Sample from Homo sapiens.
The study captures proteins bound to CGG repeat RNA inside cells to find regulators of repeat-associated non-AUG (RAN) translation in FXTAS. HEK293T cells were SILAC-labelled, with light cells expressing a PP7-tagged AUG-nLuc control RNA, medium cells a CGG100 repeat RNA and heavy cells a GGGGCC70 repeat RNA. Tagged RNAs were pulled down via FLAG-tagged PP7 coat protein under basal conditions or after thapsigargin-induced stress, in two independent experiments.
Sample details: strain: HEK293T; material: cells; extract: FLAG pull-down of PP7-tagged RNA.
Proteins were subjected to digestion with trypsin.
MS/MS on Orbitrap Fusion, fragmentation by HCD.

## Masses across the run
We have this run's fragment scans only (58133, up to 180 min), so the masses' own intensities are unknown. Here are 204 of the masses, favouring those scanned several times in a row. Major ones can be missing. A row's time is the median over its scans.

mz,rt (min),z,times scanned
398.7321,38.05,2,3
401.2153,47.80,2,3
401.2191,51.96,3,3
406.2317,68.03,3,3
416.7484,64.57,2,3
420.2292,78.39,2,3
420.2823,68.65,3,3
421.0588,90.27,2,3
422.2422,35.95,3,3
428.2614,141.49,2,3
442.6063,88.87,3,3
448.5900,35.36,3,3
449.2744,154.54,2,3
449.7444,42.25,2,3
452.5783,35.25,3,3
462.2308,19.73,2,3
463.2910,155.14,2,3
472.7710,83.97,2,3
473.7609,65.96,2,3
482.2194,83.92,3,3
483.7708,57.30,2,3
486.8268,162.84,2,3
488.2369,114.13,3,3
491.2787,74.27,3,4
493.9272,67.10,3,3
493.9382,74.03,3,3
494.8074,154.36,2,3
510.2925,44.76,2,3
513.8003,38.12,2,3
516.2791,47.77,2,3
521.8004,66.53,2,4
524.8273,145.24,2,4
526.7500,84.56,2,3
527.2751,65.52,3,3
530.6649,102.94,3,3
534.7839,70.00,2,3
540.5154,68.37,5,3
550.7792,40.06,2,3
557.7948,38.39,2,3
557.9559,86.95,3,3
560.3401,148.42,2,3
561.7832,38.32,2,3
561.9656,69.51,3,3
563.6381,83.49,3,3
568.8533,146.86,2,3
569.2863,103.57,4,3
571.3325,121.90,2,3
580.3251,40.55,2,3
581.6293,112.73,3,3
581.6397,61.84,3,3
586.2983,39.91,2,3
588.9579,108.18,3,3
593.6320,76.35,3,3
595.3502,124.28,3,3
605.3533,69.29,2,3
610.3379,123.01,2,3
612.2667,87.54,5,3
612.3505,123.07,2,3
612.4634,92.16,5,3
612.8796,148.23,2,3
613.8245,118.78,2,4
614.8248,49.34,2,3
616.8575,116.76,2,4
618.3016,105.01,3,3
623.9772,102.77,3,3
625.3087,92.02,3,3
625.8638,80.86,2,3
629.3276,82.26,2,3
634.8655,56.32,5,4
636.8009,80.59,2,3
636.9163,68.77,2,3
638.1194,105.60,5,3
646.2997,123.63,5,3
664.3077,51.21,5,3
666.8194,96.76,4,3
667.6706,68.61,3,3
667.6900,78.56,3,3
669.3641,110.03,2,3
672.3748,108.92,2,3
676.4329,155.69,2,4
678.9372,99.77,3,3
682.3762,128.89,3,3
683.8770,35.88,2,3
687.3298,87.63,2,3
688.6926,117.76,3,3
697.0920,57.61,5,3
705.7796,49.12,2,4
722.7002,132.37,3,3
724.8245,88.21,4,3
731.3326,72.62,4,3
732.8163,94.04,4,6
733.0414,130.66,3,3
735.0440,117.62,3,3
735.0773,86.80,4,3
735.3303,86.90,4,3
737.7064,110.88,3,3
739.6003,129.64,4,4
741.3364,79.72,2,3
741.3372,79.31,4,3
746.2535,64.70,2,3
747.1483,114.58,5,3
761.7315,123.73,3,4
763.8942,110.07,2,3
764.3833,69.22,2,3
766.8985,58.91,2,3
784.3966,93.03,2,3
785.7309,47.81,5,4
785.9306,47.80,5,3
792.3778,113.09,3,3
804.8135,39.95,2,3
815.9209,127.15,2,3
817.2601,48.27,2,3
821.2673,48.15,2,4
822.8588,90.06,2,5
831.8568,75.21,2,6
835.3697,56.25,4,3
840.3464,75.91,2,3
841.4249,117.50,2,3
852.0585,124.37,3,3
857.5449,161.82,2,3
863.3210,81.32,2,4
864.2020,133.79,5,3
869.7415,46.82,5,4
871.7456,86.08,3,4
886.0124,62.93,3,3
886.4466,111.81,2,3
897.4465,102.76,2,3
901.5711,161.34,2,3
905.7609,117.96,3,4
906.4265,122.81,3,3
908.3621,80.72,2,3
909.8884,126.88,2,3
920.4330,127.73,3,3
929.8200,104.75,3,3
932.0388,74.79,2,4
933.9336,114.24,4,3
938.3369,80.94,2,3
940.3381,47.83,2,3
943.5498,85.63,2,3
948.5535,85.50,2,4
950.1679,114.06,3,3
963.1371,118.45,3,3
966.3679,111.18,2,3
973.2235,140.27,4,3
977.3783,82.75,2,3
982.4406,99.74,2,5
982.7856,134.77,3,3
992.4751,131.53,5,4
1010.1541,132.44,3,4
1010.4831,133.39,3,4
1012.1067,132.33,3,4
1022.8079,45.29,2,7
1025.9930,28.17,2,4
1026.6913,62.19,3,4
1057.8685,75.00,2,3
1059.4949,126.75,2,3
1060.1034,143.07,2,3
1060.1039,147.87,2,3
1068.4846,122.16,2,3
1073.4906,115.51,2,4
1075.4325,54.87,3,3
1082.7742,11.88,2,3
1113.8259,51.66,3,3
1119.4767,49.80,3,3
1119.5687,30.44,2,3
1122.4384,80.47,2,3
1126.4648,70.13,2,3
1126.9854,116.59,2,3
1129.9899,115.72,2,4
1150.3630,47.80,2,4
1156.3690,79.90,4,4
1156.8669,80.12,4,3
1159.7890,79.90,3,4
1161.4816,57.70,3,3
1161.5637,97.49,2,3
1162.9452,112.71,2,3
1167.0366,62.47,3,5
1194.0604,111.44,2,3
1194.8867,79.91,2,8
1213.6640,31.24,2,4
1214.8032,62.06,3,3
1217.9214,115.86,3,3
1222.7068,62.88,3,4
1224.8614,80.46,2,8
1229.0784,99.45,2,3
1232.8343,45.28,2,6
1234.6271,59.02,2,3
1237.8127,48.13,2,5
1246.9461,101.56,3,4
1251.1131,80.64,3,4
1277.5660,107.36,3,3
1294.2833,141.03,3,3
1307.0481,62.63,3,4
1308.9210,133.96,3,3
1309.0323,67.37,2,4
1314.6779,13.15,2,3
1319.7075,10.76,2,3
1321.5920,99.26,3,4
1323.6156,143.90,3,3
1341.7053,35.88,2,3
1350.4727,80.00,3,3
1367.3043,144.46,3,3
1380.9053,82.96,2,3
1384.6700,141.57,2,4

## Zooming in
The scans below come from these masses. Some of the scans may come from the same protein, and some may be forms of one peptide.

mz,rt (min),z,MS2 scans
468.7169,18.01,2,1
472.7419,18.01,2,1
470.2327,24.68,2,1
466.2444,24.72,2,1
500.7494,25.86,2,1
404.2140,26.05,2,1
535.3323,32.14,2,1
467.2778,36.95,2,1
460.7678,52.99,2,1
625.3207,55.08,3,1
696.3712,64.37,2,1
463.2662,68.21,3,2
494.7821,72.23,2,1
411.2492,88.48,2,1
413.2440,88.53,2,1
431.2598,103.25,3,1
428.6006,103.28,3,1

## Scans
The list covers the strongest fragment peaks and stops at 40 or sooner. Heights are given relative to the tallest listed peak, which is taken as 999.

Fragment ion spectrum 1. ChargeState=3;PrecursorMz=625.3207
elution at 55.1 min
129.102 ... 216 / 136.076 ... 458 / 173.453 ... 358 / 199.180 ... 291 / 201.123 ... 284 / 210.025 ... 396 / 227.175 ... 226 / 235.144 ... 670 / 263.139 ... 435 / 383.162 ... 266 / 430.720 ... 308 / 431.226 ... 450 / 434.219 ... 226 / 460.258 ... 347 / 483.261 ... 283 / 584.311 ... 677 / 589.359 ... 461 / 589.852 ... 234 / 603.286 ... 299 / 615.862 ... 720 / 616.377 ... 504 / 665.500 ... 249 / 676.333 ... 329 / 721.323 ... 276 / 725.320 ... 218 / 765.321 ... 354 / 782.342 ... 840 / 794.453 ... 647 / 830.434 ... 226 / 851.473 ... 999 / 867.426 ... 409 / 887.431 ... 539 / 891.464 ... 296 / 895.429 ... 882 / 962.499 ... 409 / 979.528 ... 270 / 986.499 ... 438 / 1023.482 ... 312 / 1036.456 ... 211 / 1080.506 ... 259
Annotation: y4 = 483.26 | y5 +T = 584.31 | y7 +PL = 794.45 | y8 +G = 851.47 | y9 +Q = 979.53 | b6 = 725.32 | b7 +G = 782.34 | b8 +L = 895.43 | b9 +Q = 1023.48 | b10 +G = 1080.51 | y9-NH3 = 962.50 | b7-NH3 = 765.32 | b7-NH3 2+ = 383.16 | a8 = 867.43
Interpretation: NSDR(+10)NQGLQGPLTAEQK(+8)
Assignment confidence: 0.90
Protein: Pre-mRNA-splicing factor CWC25 homolog (CWC25, Q9NXE8)

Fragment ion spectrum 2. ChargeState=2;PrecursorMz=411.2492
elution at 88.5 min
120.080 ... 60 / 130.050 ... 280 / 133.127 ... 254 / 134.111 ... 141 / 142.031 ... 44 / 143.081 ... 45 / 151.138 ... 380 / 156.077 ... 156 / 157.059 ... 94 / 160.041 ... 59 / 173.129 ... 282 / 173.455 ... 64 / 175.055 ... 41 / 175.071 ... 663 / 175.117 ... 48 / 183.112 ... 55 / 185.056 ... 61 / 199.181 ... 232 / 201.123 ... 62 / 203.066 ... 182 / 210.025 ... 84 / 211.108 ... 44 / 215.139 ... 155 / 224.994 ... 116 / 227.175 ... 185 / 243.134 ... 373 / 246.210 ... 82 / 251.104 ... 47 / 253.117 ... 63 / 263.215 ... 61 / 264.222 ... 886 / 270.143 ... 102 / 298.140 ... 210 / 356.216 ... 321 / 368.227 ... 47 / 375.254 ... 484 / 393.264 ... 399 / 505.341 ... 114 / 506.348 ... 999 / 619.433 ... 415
Annotation: y1 +K(+4) = 151.14 | y2 +L = 264.22 | y3 +E = 393.26 | y4 +I = 506.35 | y5 +L = 619.43 | b2 +DS = 203.07 | y1-H2O = 133.13 | y1-NH3 = 134.11 | y2-H2O = 246.21 | y3-H2O = 375.25 | b2-H2O = 185.06 | b3-H2O = 298.14 | a2 = 175.07 | internal-SL-CO = 173.13 | internal-SL-H2O = 183.11 | internal-LI-CO = 199.18 | internal-SL = 201.12 | internal-IE-CO = 215.14 | internal-LI = 227.18 | internal-IE = 243.13 | internal-LIE = 356.22
Interpretation: DSLIELK(+4)
Assignment confidence: 0.99
Protein: THO complex subunit 2 (THOC2, Q8NI27)

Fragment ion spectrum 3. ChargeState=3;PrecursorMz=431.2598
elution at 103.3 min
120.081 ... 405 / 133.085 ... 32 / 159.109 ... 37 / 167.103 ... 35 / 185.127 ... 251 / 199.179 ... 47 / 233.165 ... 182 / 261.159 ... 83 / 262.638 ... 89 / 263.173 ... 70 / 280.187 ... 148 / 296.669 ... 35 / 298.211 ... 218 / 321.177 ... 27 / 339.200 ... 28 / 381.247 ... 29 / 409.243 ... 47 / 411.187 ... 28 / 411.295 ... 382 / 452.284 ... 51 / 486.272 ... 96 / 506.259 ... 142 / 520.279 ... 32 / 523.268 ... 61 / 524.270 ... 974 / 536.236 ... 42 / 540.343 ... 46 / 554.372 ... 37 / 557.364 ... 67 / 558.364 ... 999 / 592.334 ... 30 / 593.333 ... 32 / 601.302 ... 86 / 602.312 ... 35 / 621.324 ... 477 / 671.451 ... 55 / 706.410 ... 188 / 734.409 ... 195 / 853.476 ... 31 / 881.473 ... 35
Annotation: y1 +R(+10) = 185.13 | y2 +I = 298.21 | y3 +I = 411.30 | y4 +F = 558.36 | y5 +L = 671.45 | b3 +IR(+10)E = 409.24 | b4 +D = 524.27 | b4 2+ = 262.64 | b5 +P = 621.32 | b6 +L = 734.41 | b7 +F = 881.47 | b2-NH3 = 263.17 | b4-H2O = 506.26 | a3 = 381.25 | a6 = 706.41 | a7 = 853.48 | internal-LF-CO = 233.17 | internal-LF = 261.16 | internal-R(+10)ED = 411.19 | imm(F) = 120.08
Interpretation: IR(+10)EDPLFIIR(+10)
Assignment confidence: 0.99
Protein: Pre-mRNA-splicing factor CWC25 homolog (CWC25, Q9NXE8)

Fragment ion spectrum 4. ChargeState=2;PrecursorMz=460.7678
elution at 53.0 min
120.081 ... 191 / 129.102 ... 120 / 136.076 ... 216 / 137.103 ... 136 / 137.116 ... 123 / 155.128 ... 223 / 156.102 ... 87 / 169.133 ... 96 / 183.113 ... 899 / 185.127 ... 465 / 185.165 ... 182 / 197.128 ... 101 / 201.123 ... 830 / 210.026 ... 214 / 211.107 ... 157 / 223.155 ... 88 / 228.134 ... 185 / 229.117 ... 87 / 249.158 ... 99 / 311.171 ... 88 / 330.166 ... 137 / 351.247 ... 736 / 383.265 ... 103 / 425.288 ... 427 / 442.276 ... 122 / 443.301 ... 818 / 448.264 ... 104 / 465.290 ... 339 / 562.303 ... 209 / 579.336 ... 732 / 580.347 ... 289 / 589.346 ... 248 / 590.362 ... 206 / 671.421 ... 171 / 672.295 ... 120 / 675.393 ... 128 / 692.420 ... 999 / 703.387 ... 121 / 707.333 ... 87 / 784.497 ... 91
Annotation: y1 +K(+8) = 155.13 | y3 +PV = 351.25 | y4 +N = 465.29 | y5 +N = 579.34 | y6 +L = 692.42 | b2 +EV = 229.12 | y1-H2O = 137.12 | y4-NH3 = 448.26 | y5-NH3 = 562.30 | y6-NH3 = 675.39 | b2-H2O = 211.11 | a2 = 201.12 | internal-PV-CO = 169.13 | internal-PV = 197.13 | internal-LN = 228.13 | internal-NPV = 311.17
Interpretation: EVLNNPVK(+8)
Assignment confidence: 0.99
Protein: Pre-mRNA-splicing factor CWC25 homolog (CWC25, Q9NXE8)

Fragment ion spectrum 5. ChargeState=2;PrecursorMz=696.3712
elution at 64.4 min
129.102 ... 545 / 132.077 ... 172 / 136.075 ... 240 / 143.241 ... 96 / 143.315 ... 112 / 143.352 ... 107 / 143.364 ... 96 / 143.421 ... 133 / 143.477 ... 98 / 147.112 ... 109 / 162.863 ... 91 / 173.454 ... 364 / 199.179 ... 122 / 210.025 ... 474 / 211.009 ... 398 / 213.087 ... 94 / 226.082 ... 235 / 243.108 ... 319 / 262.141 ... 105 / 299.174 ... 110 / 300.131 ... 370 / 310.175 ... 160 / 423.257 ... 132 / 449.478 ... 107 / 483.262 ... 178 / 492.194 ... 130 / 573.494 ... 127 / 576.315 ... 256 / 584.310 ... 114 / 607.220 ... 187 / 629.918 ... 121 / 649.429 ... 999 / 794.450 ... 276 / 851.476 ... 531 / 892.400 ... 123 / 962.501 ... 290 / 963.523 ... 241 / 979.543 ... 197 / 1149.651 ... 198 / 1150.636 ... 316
Relative to scan 1, this peptide measures about 482.21 Da lighter. The peaks in common include that scan's y4, y5, y7, y8 and y9. Shifted by that mass: scan 1's b6 to 243.11 (b2 here), b7 to 300.13 (b3 here).
Annotation: y4 = 483.26 | y5 +T = 584.31 | y7 +PL = 794.45 | y8 +G = 851.48 | y9 +Q = 979.54 | y11 +GL = 1149.65 | b2 +NQ = 243.11 | b3 +G = 300.13 | b2-NH3 = 226.08 | b10-H2O = 962.50 | internal-QGL = 299.17
Interpretation: NQGLQGPLTAEQK(+8)
Assignment confidence: 0.98
Protein: Pre-mRNA-splicing factor CWC25 homolog (CWC25, Q9NXE8)

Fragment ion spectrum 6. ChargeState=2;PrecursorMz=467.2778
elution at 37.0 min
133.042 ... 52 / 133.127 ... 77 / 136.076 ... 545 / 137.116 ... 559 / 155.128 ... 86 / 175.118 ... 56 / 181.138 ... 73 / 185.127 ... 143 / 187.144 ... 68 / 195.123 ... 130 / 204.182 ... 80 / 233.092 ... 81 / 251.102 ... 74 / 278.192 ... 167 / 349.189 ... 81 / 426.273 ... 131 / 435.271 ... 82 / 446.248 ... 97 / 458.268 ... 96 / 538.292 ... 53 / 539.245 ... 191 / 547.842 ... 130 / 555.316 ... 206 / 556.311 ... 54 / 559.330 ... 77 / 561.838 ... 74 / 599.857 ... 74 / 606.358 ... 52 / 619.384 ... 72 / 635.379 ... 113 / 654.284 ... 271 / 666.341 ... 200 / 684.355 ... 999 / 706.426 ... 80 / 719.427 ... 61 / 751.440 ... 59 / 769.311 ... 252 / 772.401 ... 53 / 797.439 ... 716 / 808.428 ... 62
Annotation: y1 +R(+10) = 185.13 | y3 +LQ = 426.27 | y4 +E = 555.32 | y5 +E = 684.36 | y6 +I = 797.44 | y4-NH3 = 538.29 | y5-H2O = 666.34 | parent-H2O 2+ = 458.27
Interpretation: K(+8)IEELQR(+10)
Assignment confidence: 0.99
Protein: Pre-mRNA-splicing factor CWC25 homolog (CWC25, Q9NXE8) (or a close relative)

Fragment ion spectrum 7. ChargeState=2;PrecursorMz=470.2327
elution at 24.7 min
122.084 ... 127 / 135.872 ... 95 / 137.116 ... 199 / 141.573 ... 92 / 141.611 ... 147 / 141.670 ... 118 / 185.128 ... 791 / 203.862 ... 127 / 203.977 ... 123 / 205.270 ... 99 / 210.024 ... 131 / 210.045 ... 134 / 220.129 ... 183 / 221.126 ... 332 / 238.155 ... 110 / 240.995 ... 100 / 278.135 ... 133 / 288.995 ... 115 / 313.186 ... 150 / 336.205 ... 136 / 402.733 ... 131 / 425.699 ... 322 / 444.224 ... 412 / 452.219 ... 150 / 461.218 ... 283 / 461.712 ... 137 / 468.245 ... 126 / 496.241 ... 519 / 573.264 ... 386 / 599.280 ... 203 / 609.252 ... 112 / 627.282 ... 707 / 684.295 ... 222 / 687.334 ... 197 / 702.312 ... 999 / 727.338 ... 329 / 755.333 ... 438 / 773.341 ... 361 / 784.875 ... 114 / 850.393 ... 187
Annotation: y1 +R(+10) = 185.13 | y2 +Q = 313.19 | y3 +M = 444.22 | y4 +E = 573.26 | y5 +E = 702.31 | b2 +AR(+10) = 238.16 | b4 +EE = 496.24 | b5 +M = 627.28 | b6 +Q = 755.33 | y4-H2O 2+ = 278.14 | y5-H2O = 684.30 | b2-NH3 = 221.13 | a4 = 468.25 | parent-NH3 2+ = 461.71
Interpretation: AR(+10)EEMQR(+10)
Assignment confidence: 0.99
Protein: Pre-mRNA-splicing factor CWC25 homolog (CWC25, Q9NXE8)

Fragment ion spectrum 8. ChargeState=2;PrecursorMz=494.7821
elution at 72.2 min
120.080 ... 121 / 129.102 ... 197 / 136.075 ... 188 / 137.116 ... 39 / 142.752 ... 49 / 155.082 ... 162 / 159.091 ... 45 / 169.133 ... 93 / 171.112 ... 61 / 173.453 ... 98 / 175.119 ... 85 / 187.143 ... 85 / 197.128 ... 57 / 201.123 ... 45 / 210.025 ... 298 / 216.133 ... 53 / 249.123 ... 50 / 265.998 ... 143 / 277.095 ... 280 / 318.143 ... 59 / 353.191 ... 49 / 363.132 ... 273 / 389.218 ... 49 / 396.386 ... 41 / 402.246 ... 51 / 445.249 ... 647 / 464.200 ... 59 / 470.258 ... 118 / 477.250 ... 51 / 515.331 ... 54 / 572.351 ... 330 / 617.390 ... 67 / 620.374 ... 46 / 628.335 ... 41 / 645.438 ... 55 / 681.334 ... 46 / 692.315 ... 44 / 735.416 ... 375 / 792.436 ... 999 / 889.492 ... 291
Annotation: y1 +R = 175.12 | y3 +QV = 402.25 | y4 +L = 515.33 | y5 +G = 572.35 | y6 +Y = 735.42 | y7 +G = 792.44 | y8 +P = 889.49 | y8 2+ = 445.25 | b2 +VP = 197.13 | a2 = 169.13 | internal-PG = 155.08 | internal-GL = 171.11 | internal-PGY = 318.14 | imm(Y) = 136.08
Interpretation: VPGYGLQVR
Assignment confidence: 0.99
Protein: Pre-mRNA-splicing factor CWC25 homolog (CWC25, Q9NXE8)

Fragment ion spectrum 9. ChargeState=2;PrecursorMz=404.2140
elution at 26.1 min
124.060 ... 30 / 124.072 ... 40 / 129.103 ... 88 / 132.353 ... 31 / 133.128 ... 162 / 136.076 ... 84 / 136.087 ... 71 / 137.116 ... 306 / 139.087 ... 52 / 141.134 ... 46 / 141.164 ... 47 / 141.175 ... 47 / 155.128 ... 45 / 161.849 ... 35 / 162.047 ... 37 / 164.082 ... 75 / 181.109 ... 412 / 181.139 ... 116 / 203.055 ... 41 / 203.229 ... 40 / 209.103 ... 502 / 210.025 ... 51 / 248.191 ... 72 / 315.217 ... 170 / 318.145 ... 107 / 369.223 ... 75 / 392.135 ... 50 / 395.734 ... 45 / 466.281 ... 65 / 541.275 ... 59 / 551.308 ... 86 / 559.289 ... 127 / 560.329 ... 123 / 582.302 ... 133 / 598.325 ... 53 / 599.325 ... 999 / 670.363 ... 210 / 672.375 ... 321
Annotation: y1 +R(+6) = 181.14 | y5 = 599.33 | y6 +A = 670.36 | b2 +HA = 209.10 | y5-NH3 = 582.30 | a2 = 181.11 | internal-PGY = 318.15 | imm(Y) = 136.08
Interpretation: HAPGYTR(+6)
Assignment confidence: 0.90
Protein: Pre-mRNA-splicing factor CWC25 homolog (CWC25, Q9NXE8)

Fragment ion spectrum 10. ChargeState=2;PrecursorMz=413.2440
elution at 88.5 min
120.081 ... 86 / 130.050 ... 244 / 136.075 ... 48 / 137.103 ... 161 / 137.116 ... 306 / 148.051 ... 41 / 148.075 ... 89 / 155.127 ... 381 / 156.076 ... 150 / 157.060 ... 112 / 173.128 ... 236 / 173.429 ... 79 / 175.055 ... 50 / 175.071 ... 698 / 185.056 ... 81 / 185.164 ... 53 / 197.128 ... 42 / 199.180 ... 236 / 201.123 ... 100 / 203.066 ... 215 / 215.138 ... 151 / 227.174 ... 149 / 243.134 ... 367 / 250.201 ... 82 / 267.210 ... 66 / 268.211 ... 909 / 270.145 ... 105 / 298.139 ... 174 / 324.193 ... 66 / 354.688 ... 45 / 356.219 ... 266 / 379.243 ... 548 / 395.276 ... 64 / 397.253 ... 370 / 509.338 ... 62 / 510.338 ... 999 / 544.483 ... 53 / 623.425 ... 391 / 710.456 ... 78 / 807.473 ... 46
Against scan 2, the neutral mass is about 3.99 Da heavier. The peaks in common include scan 2's b2. Moved by the same mass: that scan's y1 to 155.13, y2 to 268.21, y3 to 397.25, y4 to 510.34, y5 to 623.43.
Annotation: y1 +K(+8) = 155.13 | y2 +L = 268.21 | y3 +E = 397.25 | y4 +I = 510.34 | y5 +L = 623.43 | y6 +S = 710.46 | b2 +DS = 203.07 | y1-H2O = 137.12 | y2-H2O = 250.20 | y3-H2O = 379.24 | b2-H2O = 185.06 | b3-H2O = 298.14 | a2 = 175.07 | internal-SL-CO = 173.13 | internal-LI-CO = 199.18 | internal-SL = 201.12 | internal-IE-CO = 215.14 | internal-LI = 227.17 | internal-IE = 243.13 | internal-LIE = 356.22
Interpretation: DSLIELK(+8)
Assignment confidence: 0.99
Protein: THO complex subunit 2 (THOC2, Q8NI27)

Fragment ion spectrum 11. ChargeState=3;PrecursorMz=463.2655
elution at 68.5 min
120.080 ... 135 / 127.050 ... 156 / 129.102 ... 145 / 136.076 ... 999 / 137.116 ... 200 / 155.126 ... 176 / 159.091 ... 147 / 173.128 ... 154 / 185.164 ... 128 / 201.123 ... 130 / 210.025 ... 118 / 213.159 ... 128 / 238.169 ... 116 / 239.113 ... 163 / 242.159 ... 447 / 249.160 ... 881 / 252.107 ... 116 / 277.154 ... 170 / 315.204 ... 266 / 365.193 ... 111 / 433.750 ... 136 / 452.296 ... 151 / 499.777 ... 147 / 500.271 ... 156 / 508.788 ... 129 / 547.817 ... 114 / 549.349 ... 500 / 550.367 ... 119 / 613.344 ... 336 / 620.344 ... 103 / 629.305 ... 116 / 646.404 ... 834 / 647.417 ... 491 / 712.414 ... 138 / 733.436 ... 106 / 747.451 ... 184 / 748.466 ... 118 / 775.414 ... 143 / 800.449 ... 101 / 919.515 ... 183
Annotation: y1 +K(+8) = 155.13 | y2 +S = 242.16 | y4 +PL = 452.30 | y5 +P = 549.35 | y6 +P = 646.40 | y7 +T = 747.45 | y9 2+ +NH = 499.78 | b2 +LY = 277.15 | y1-H2O = 137.12 | y8-H2O 2+ = 433.75 | y10-NH3 2+ = 547.82 | a2 = 249.16 | internal-LS-CO = 173.13 | internal-LS = 201.12 | internal-HT = 239.11 | internal-NH = 252.11 | internal-INH = 365.19 | imm(Y) = 136.08
Interpretation: LYINHTPPPLSK(+8)
Assignment confidence: 0.99
Protein: THO complex subunit 2 (THOC2, Q8NI27)

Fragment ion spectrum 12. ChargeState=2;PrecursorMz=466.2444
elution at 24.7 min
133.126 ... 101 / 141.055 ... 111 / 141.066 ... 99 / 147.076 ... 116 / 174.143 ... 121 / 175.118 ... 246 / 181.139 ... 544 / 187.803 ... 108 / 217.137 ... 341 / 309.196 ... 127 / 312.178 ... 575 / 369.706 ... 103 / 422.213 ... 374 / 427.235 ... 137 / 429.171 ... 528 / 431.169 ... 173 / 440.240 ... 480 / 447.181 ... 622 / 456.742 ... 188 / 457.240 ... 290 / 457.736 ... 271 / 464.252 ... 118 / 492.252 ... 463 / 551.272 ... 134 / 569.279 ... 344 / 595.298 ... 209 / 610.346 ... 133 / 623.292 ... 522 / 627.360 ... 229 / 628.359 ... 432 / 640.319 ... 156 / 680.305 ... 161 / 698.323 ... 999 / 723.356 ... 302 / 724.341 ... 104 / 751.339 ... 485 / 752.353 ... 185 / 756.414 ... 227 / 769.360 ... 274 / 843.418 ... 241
Annotation: y1 +R(+6) = 181.14 | y2 +Q = 309.20 | y3 +M = 440.24 | y4 +E = 569.28 | y5 +E = 698.32 | b4 = 492.25 | b5 +M = 623.29 | b6 +Q = 751.34 | y4-H2O = 551.27 | y5-H2O = 680.31 | y6-NH3 = 843.42 | y6-NH3 2+ = 422.21 | b2-NH3 = 217.14 | a4 = 464.25 | a5 = 595.30 | a6 = 723.36 | parent-H2O 2+ = 457.24 | parent-NH3 2+ = 457.74
Interpretation: AR(+6)EEMQR(+6)
Assignment confidence: 0.99
Protein: Pre-mRNA-splicing factor CWC25 homolog (CWC25, Q9NXE8)

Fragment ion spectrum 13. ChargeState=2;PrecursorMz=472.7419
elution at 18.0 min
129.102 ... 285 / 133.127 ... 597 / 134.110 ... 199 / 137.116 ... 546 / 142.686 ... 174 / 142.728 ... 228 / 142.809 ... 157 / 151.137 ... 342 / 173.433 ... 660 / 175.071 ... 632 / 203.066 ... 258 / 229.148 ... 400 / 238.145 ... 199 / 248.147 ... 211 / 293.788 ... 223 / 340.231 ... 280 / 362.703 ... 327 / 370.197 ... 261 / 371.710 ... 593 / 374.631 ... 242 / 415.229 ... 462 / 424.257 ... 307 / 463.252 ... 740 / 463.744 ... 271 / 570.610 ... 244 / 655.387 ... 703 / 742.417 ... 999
Annotation: y1 +K(+4) = 151.14 | y6 = 655.39 | y7 +S = 742.42 | y7 2+ = 371.71 | y8 2+ +S = 415.23 | b2 +DS = 203.07 | y1-H2O = 133.13 | y1-NH3 = 134.11 | y7-H2O 2+ = 362.70 | a2 = 175.07
Interpretation: DSSGGK(+4)EEK(+4)
Assignment confidence: 0.99
Protein: THO complex subunit 2 (THOC2, Q8NI27)

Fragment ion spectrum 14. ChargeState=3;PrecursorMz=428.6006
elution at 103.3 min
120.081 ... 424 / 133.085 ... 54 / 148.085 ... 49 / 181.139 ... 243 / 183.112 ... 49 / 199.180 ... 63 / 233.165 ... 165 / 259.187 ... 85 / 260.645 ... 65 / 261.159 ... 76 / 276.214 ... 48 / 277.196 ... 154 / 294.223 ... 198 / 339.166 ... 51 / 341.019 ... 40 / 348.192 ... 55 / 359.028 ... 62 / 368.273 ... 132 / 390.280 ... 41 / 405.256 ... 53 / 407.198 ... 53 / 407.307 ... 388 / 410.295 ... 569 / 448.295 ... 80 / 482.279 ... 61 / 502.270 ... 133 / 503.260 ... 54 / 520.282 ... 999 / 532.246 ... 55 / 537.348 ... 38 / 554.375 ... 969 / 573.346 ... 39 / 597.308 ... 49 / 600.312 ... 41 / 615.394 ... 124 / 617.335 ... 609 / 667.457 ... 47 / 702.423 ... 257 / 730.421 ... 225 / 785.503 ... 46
Annotation: y1 +R(+6) = 181.14 | y2 +I = 294.22 | y3 +I = 407.31 | y4 +F = 554.38 | y5 +L = 667.46 | b2 +IR(+6) = 276.21 | b3 +E = 405.26 | b4 +D = 520.28 | b4 2+ = 260.65 | b5 +P = 617.34 | b6 +L = 730.42 | y2-NH3 = 277.20 | y3-NH3 = 390.28 | y4-NH3 = 537.35 | b2-NH3 = 259.19 | b4-H2O = 502.27 | b4-NH3 = 503.26 | b5-NH3 = 600.31 | a6 = 702.42 | internal-LF-CO = 233.17 | internal-LF = 261.16 | internal-R(+6)ED = 407.20 | imm(F) = 120.08
Interpretation: IR(+6)EDPLFIIR(+6)
Assignment confidence: 0.99
Protein: Pre-mRNA-splicing factor CWC25 homolog (CWC25, Q9NXE8)

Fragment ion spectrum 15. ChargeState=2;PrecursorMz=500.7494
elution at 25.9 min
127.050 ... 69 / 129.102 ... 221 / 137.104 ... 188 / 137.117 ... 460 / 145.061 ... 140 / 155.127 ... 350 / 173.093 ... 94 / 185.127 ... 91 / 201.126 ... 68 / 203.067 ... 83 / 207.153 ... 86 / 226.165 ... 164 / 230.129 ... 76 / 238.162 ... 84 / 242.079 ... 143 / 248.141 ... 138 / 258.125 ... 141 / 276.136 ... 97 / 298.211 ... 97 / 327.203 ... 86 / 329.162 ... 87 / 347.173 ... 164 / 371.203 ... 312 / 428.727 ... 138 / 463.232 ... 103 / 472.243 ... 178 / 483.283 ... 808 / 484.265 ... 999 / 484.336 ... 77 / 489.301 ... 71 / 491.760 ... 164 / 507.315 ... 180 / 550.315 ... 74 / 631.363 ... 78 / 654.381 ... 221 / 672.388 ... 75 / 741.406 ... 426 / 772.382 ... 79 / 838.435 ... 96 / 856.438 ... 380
Annotation: y1 +K(+8) = 155.13 | y3 +SE = 371.20 | y4 +K(+8) = 507.32 | y5 +F = 654.38 | y6 +S = 741.41 | y7 +D = 856.44 | y7 2+ = 428.73 | y8 2+ +S = 472.24 | b2 +GS = 145.06 | y1-H2O = 137.12 | y4-H2O = 489.30 | y7-H2O = 838.44 | y8-H2O 2+ = 463.23 | b2-H2O = 127.05 | b3-H2O = 242.08
Interpretation: GSDSFK(+8)SEK(+8)
Assignment confidence: 0.99
Protein: THO complex subunit 2 (THOC2, Q8NI27)

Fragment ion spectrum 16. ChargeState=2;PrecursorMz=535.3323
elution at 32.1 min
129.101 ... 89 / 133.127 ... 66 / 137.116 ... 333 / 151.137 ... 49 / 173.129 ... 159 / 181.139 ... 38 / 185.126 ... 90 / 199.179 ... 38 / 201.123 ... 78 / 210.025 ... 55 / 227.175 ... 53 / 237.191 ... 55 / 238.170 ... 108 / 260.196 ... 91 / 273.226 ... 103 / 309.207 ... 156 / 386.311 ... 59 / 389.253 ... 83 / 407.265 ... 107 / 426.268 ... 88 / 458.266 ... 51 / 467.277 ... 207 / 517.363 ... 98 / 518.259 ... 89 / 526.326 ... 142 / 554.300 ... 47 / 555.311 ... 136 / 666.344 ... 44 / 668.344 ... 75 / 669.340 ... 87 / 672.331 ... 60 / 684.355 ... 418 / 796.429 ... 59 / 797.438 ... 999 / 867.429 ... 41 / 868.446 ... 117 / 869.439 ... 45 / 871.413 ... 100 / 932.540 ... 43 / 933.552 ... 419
Compared with scan 6, the neutral mass is about 136.11 Da heavier. Recurring here: that scan's y1, y3, y4, y5 and y6.
Annotation: y1 +R(+10) = 185.13 | y3 +LQ = 426.27 | y4 +E = 555.31 | y5 +E = 684.36 | y6 +I = 797.44 | y7 +K(+8) = 933.55 | y7 2+ = 467.28 | b2 +K(+8)K(+8) = 273.23 | b3 +I = 386.31 | y5-H2O = 666.34 | y7-H2O 2+ = 458.27 | parent-H2O 2+ = 526.33
Interpretation: K(+8)K(+8)IEELQR(+10)
Assignment confidence: 0.99
Protein: Pre-mRNA-splicing factor CWC25 homolog (CWC25, Q9NXE8)

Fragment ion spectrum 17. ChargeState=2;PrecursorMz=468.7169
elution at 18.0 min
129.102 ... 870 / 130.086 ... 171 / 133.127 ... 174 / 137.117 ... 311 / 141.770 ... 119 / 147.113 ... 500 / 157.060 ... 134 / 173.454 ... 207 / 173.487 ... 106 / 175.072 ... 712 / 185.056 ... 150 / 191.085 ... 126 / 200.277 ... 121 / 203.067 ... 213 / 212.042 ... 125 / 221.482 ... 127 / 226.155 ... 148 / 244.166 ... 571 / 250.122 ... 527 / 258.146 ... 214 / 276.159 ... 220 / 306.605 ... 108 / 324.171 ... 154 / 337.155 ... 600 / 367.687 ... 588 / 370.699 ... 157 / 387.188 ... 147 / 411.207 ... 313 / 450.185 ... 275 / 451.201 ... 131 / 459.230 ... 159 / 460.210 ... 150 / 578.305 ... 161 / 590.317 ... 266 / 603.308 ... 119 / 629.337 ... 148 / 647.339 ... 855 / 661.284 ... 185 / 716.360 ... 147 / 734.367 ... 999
Compared with scan 13, the neutral mass is about 8.05 Da lighter. Shared peaks include scan 13's b2. Moved by the same mass, divided by the ion's charge: scan 13's y6 to 647.34, y7 to 734.37, y7 2+ to 367.69, y8 2+ to 411.21.
Annotation: y1 +K = 147.11 | y2 +E = 276.16 | y5 +GKE = 590.32 | y6 +G = 647.34 | y6 2+ = 324.17 | y7 +S = 734.37 | y7 2+ = 367.69 | y8 2+ +S = 411.21 | b2 +DS = 203.07 | b7 = 661.28 | y1-H2O = 129.10 | y1-NH3 = 130.09 | y2-H2O = 258.15 | y3-H2O = 387.19 | y6-H2O = 629.34 | y7-H2O = 716.36 | b2-H2O = 185.06 | a2 = 175.07 | parent-NH3 2+ = 460.21
Interpretation: DSSGGKEEK
Assignment confidence: 0.99
Protein: THO complex subunit 2 (THOC2, Q8NI27)

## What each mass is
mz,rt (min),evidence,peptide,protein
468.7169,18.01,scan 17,DSSGGKEEK,THOC2
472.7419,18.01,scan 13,DSSGGK(+4)EEK(+4),THOC2
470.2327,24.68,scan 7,AR(+10)EEMQR(+10),CWC25
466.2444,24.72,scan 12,AR(+6)EEMQR(+6),CWC25
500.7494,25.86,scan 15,GSDSFK(+8)SEK(+8),THOC2
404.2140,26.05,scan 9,HAPGYTR(+6),CWC25
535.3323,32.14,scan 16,K(+8)K(+8)IEELQR(+10),CWC25
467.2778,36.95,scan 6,K(+8)IEELQR(+10),CWC25 (or a close relative)
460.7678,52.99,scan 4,EVLNNPVK(+8),CWC25
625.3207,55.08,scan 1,NSDR(+10)NQGLQGPLTAEQK(+8),CWC25
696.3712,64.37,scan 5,NQGLQGPLTAEQK(+8),CWC25
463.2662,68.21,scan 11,LYINHTPPPLSK(+8),THOC2
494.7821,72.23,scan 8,VPGYGLQVR,CWC25
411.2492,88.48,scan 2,DSLIELK(+4),THOC2
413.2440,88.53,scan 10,DSLIELK(+8),THOC2
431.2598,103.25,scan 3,IR(+10)EDPLFIIR(+10),CWC25
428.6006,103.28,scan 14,IR(+6)EDPLFIIR(+6),CWC25

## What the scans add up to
- Scans 1, 3, 4, 5, 6, 7, 8, 9, 12, 14 and 16: 9 peptides of Pre-mRNA-splicing factor CWC25 homolog (CWC25, Q9NXE8). These scans cover residues 35-42, 49-55, 134-143, 152-159, 224-249 and 328-334 of its 425 residues. 1 of the peptides could also come from a close relative.
- Scans 2, 10, 11, 13, 15 and 17: 4 peptides of THO complex subunit 2 (THOC2, Q8NI27). These scans cover residues 1426-1432, 1438-1449, 1541-1549 and 1575-1583 of its 1593 residues.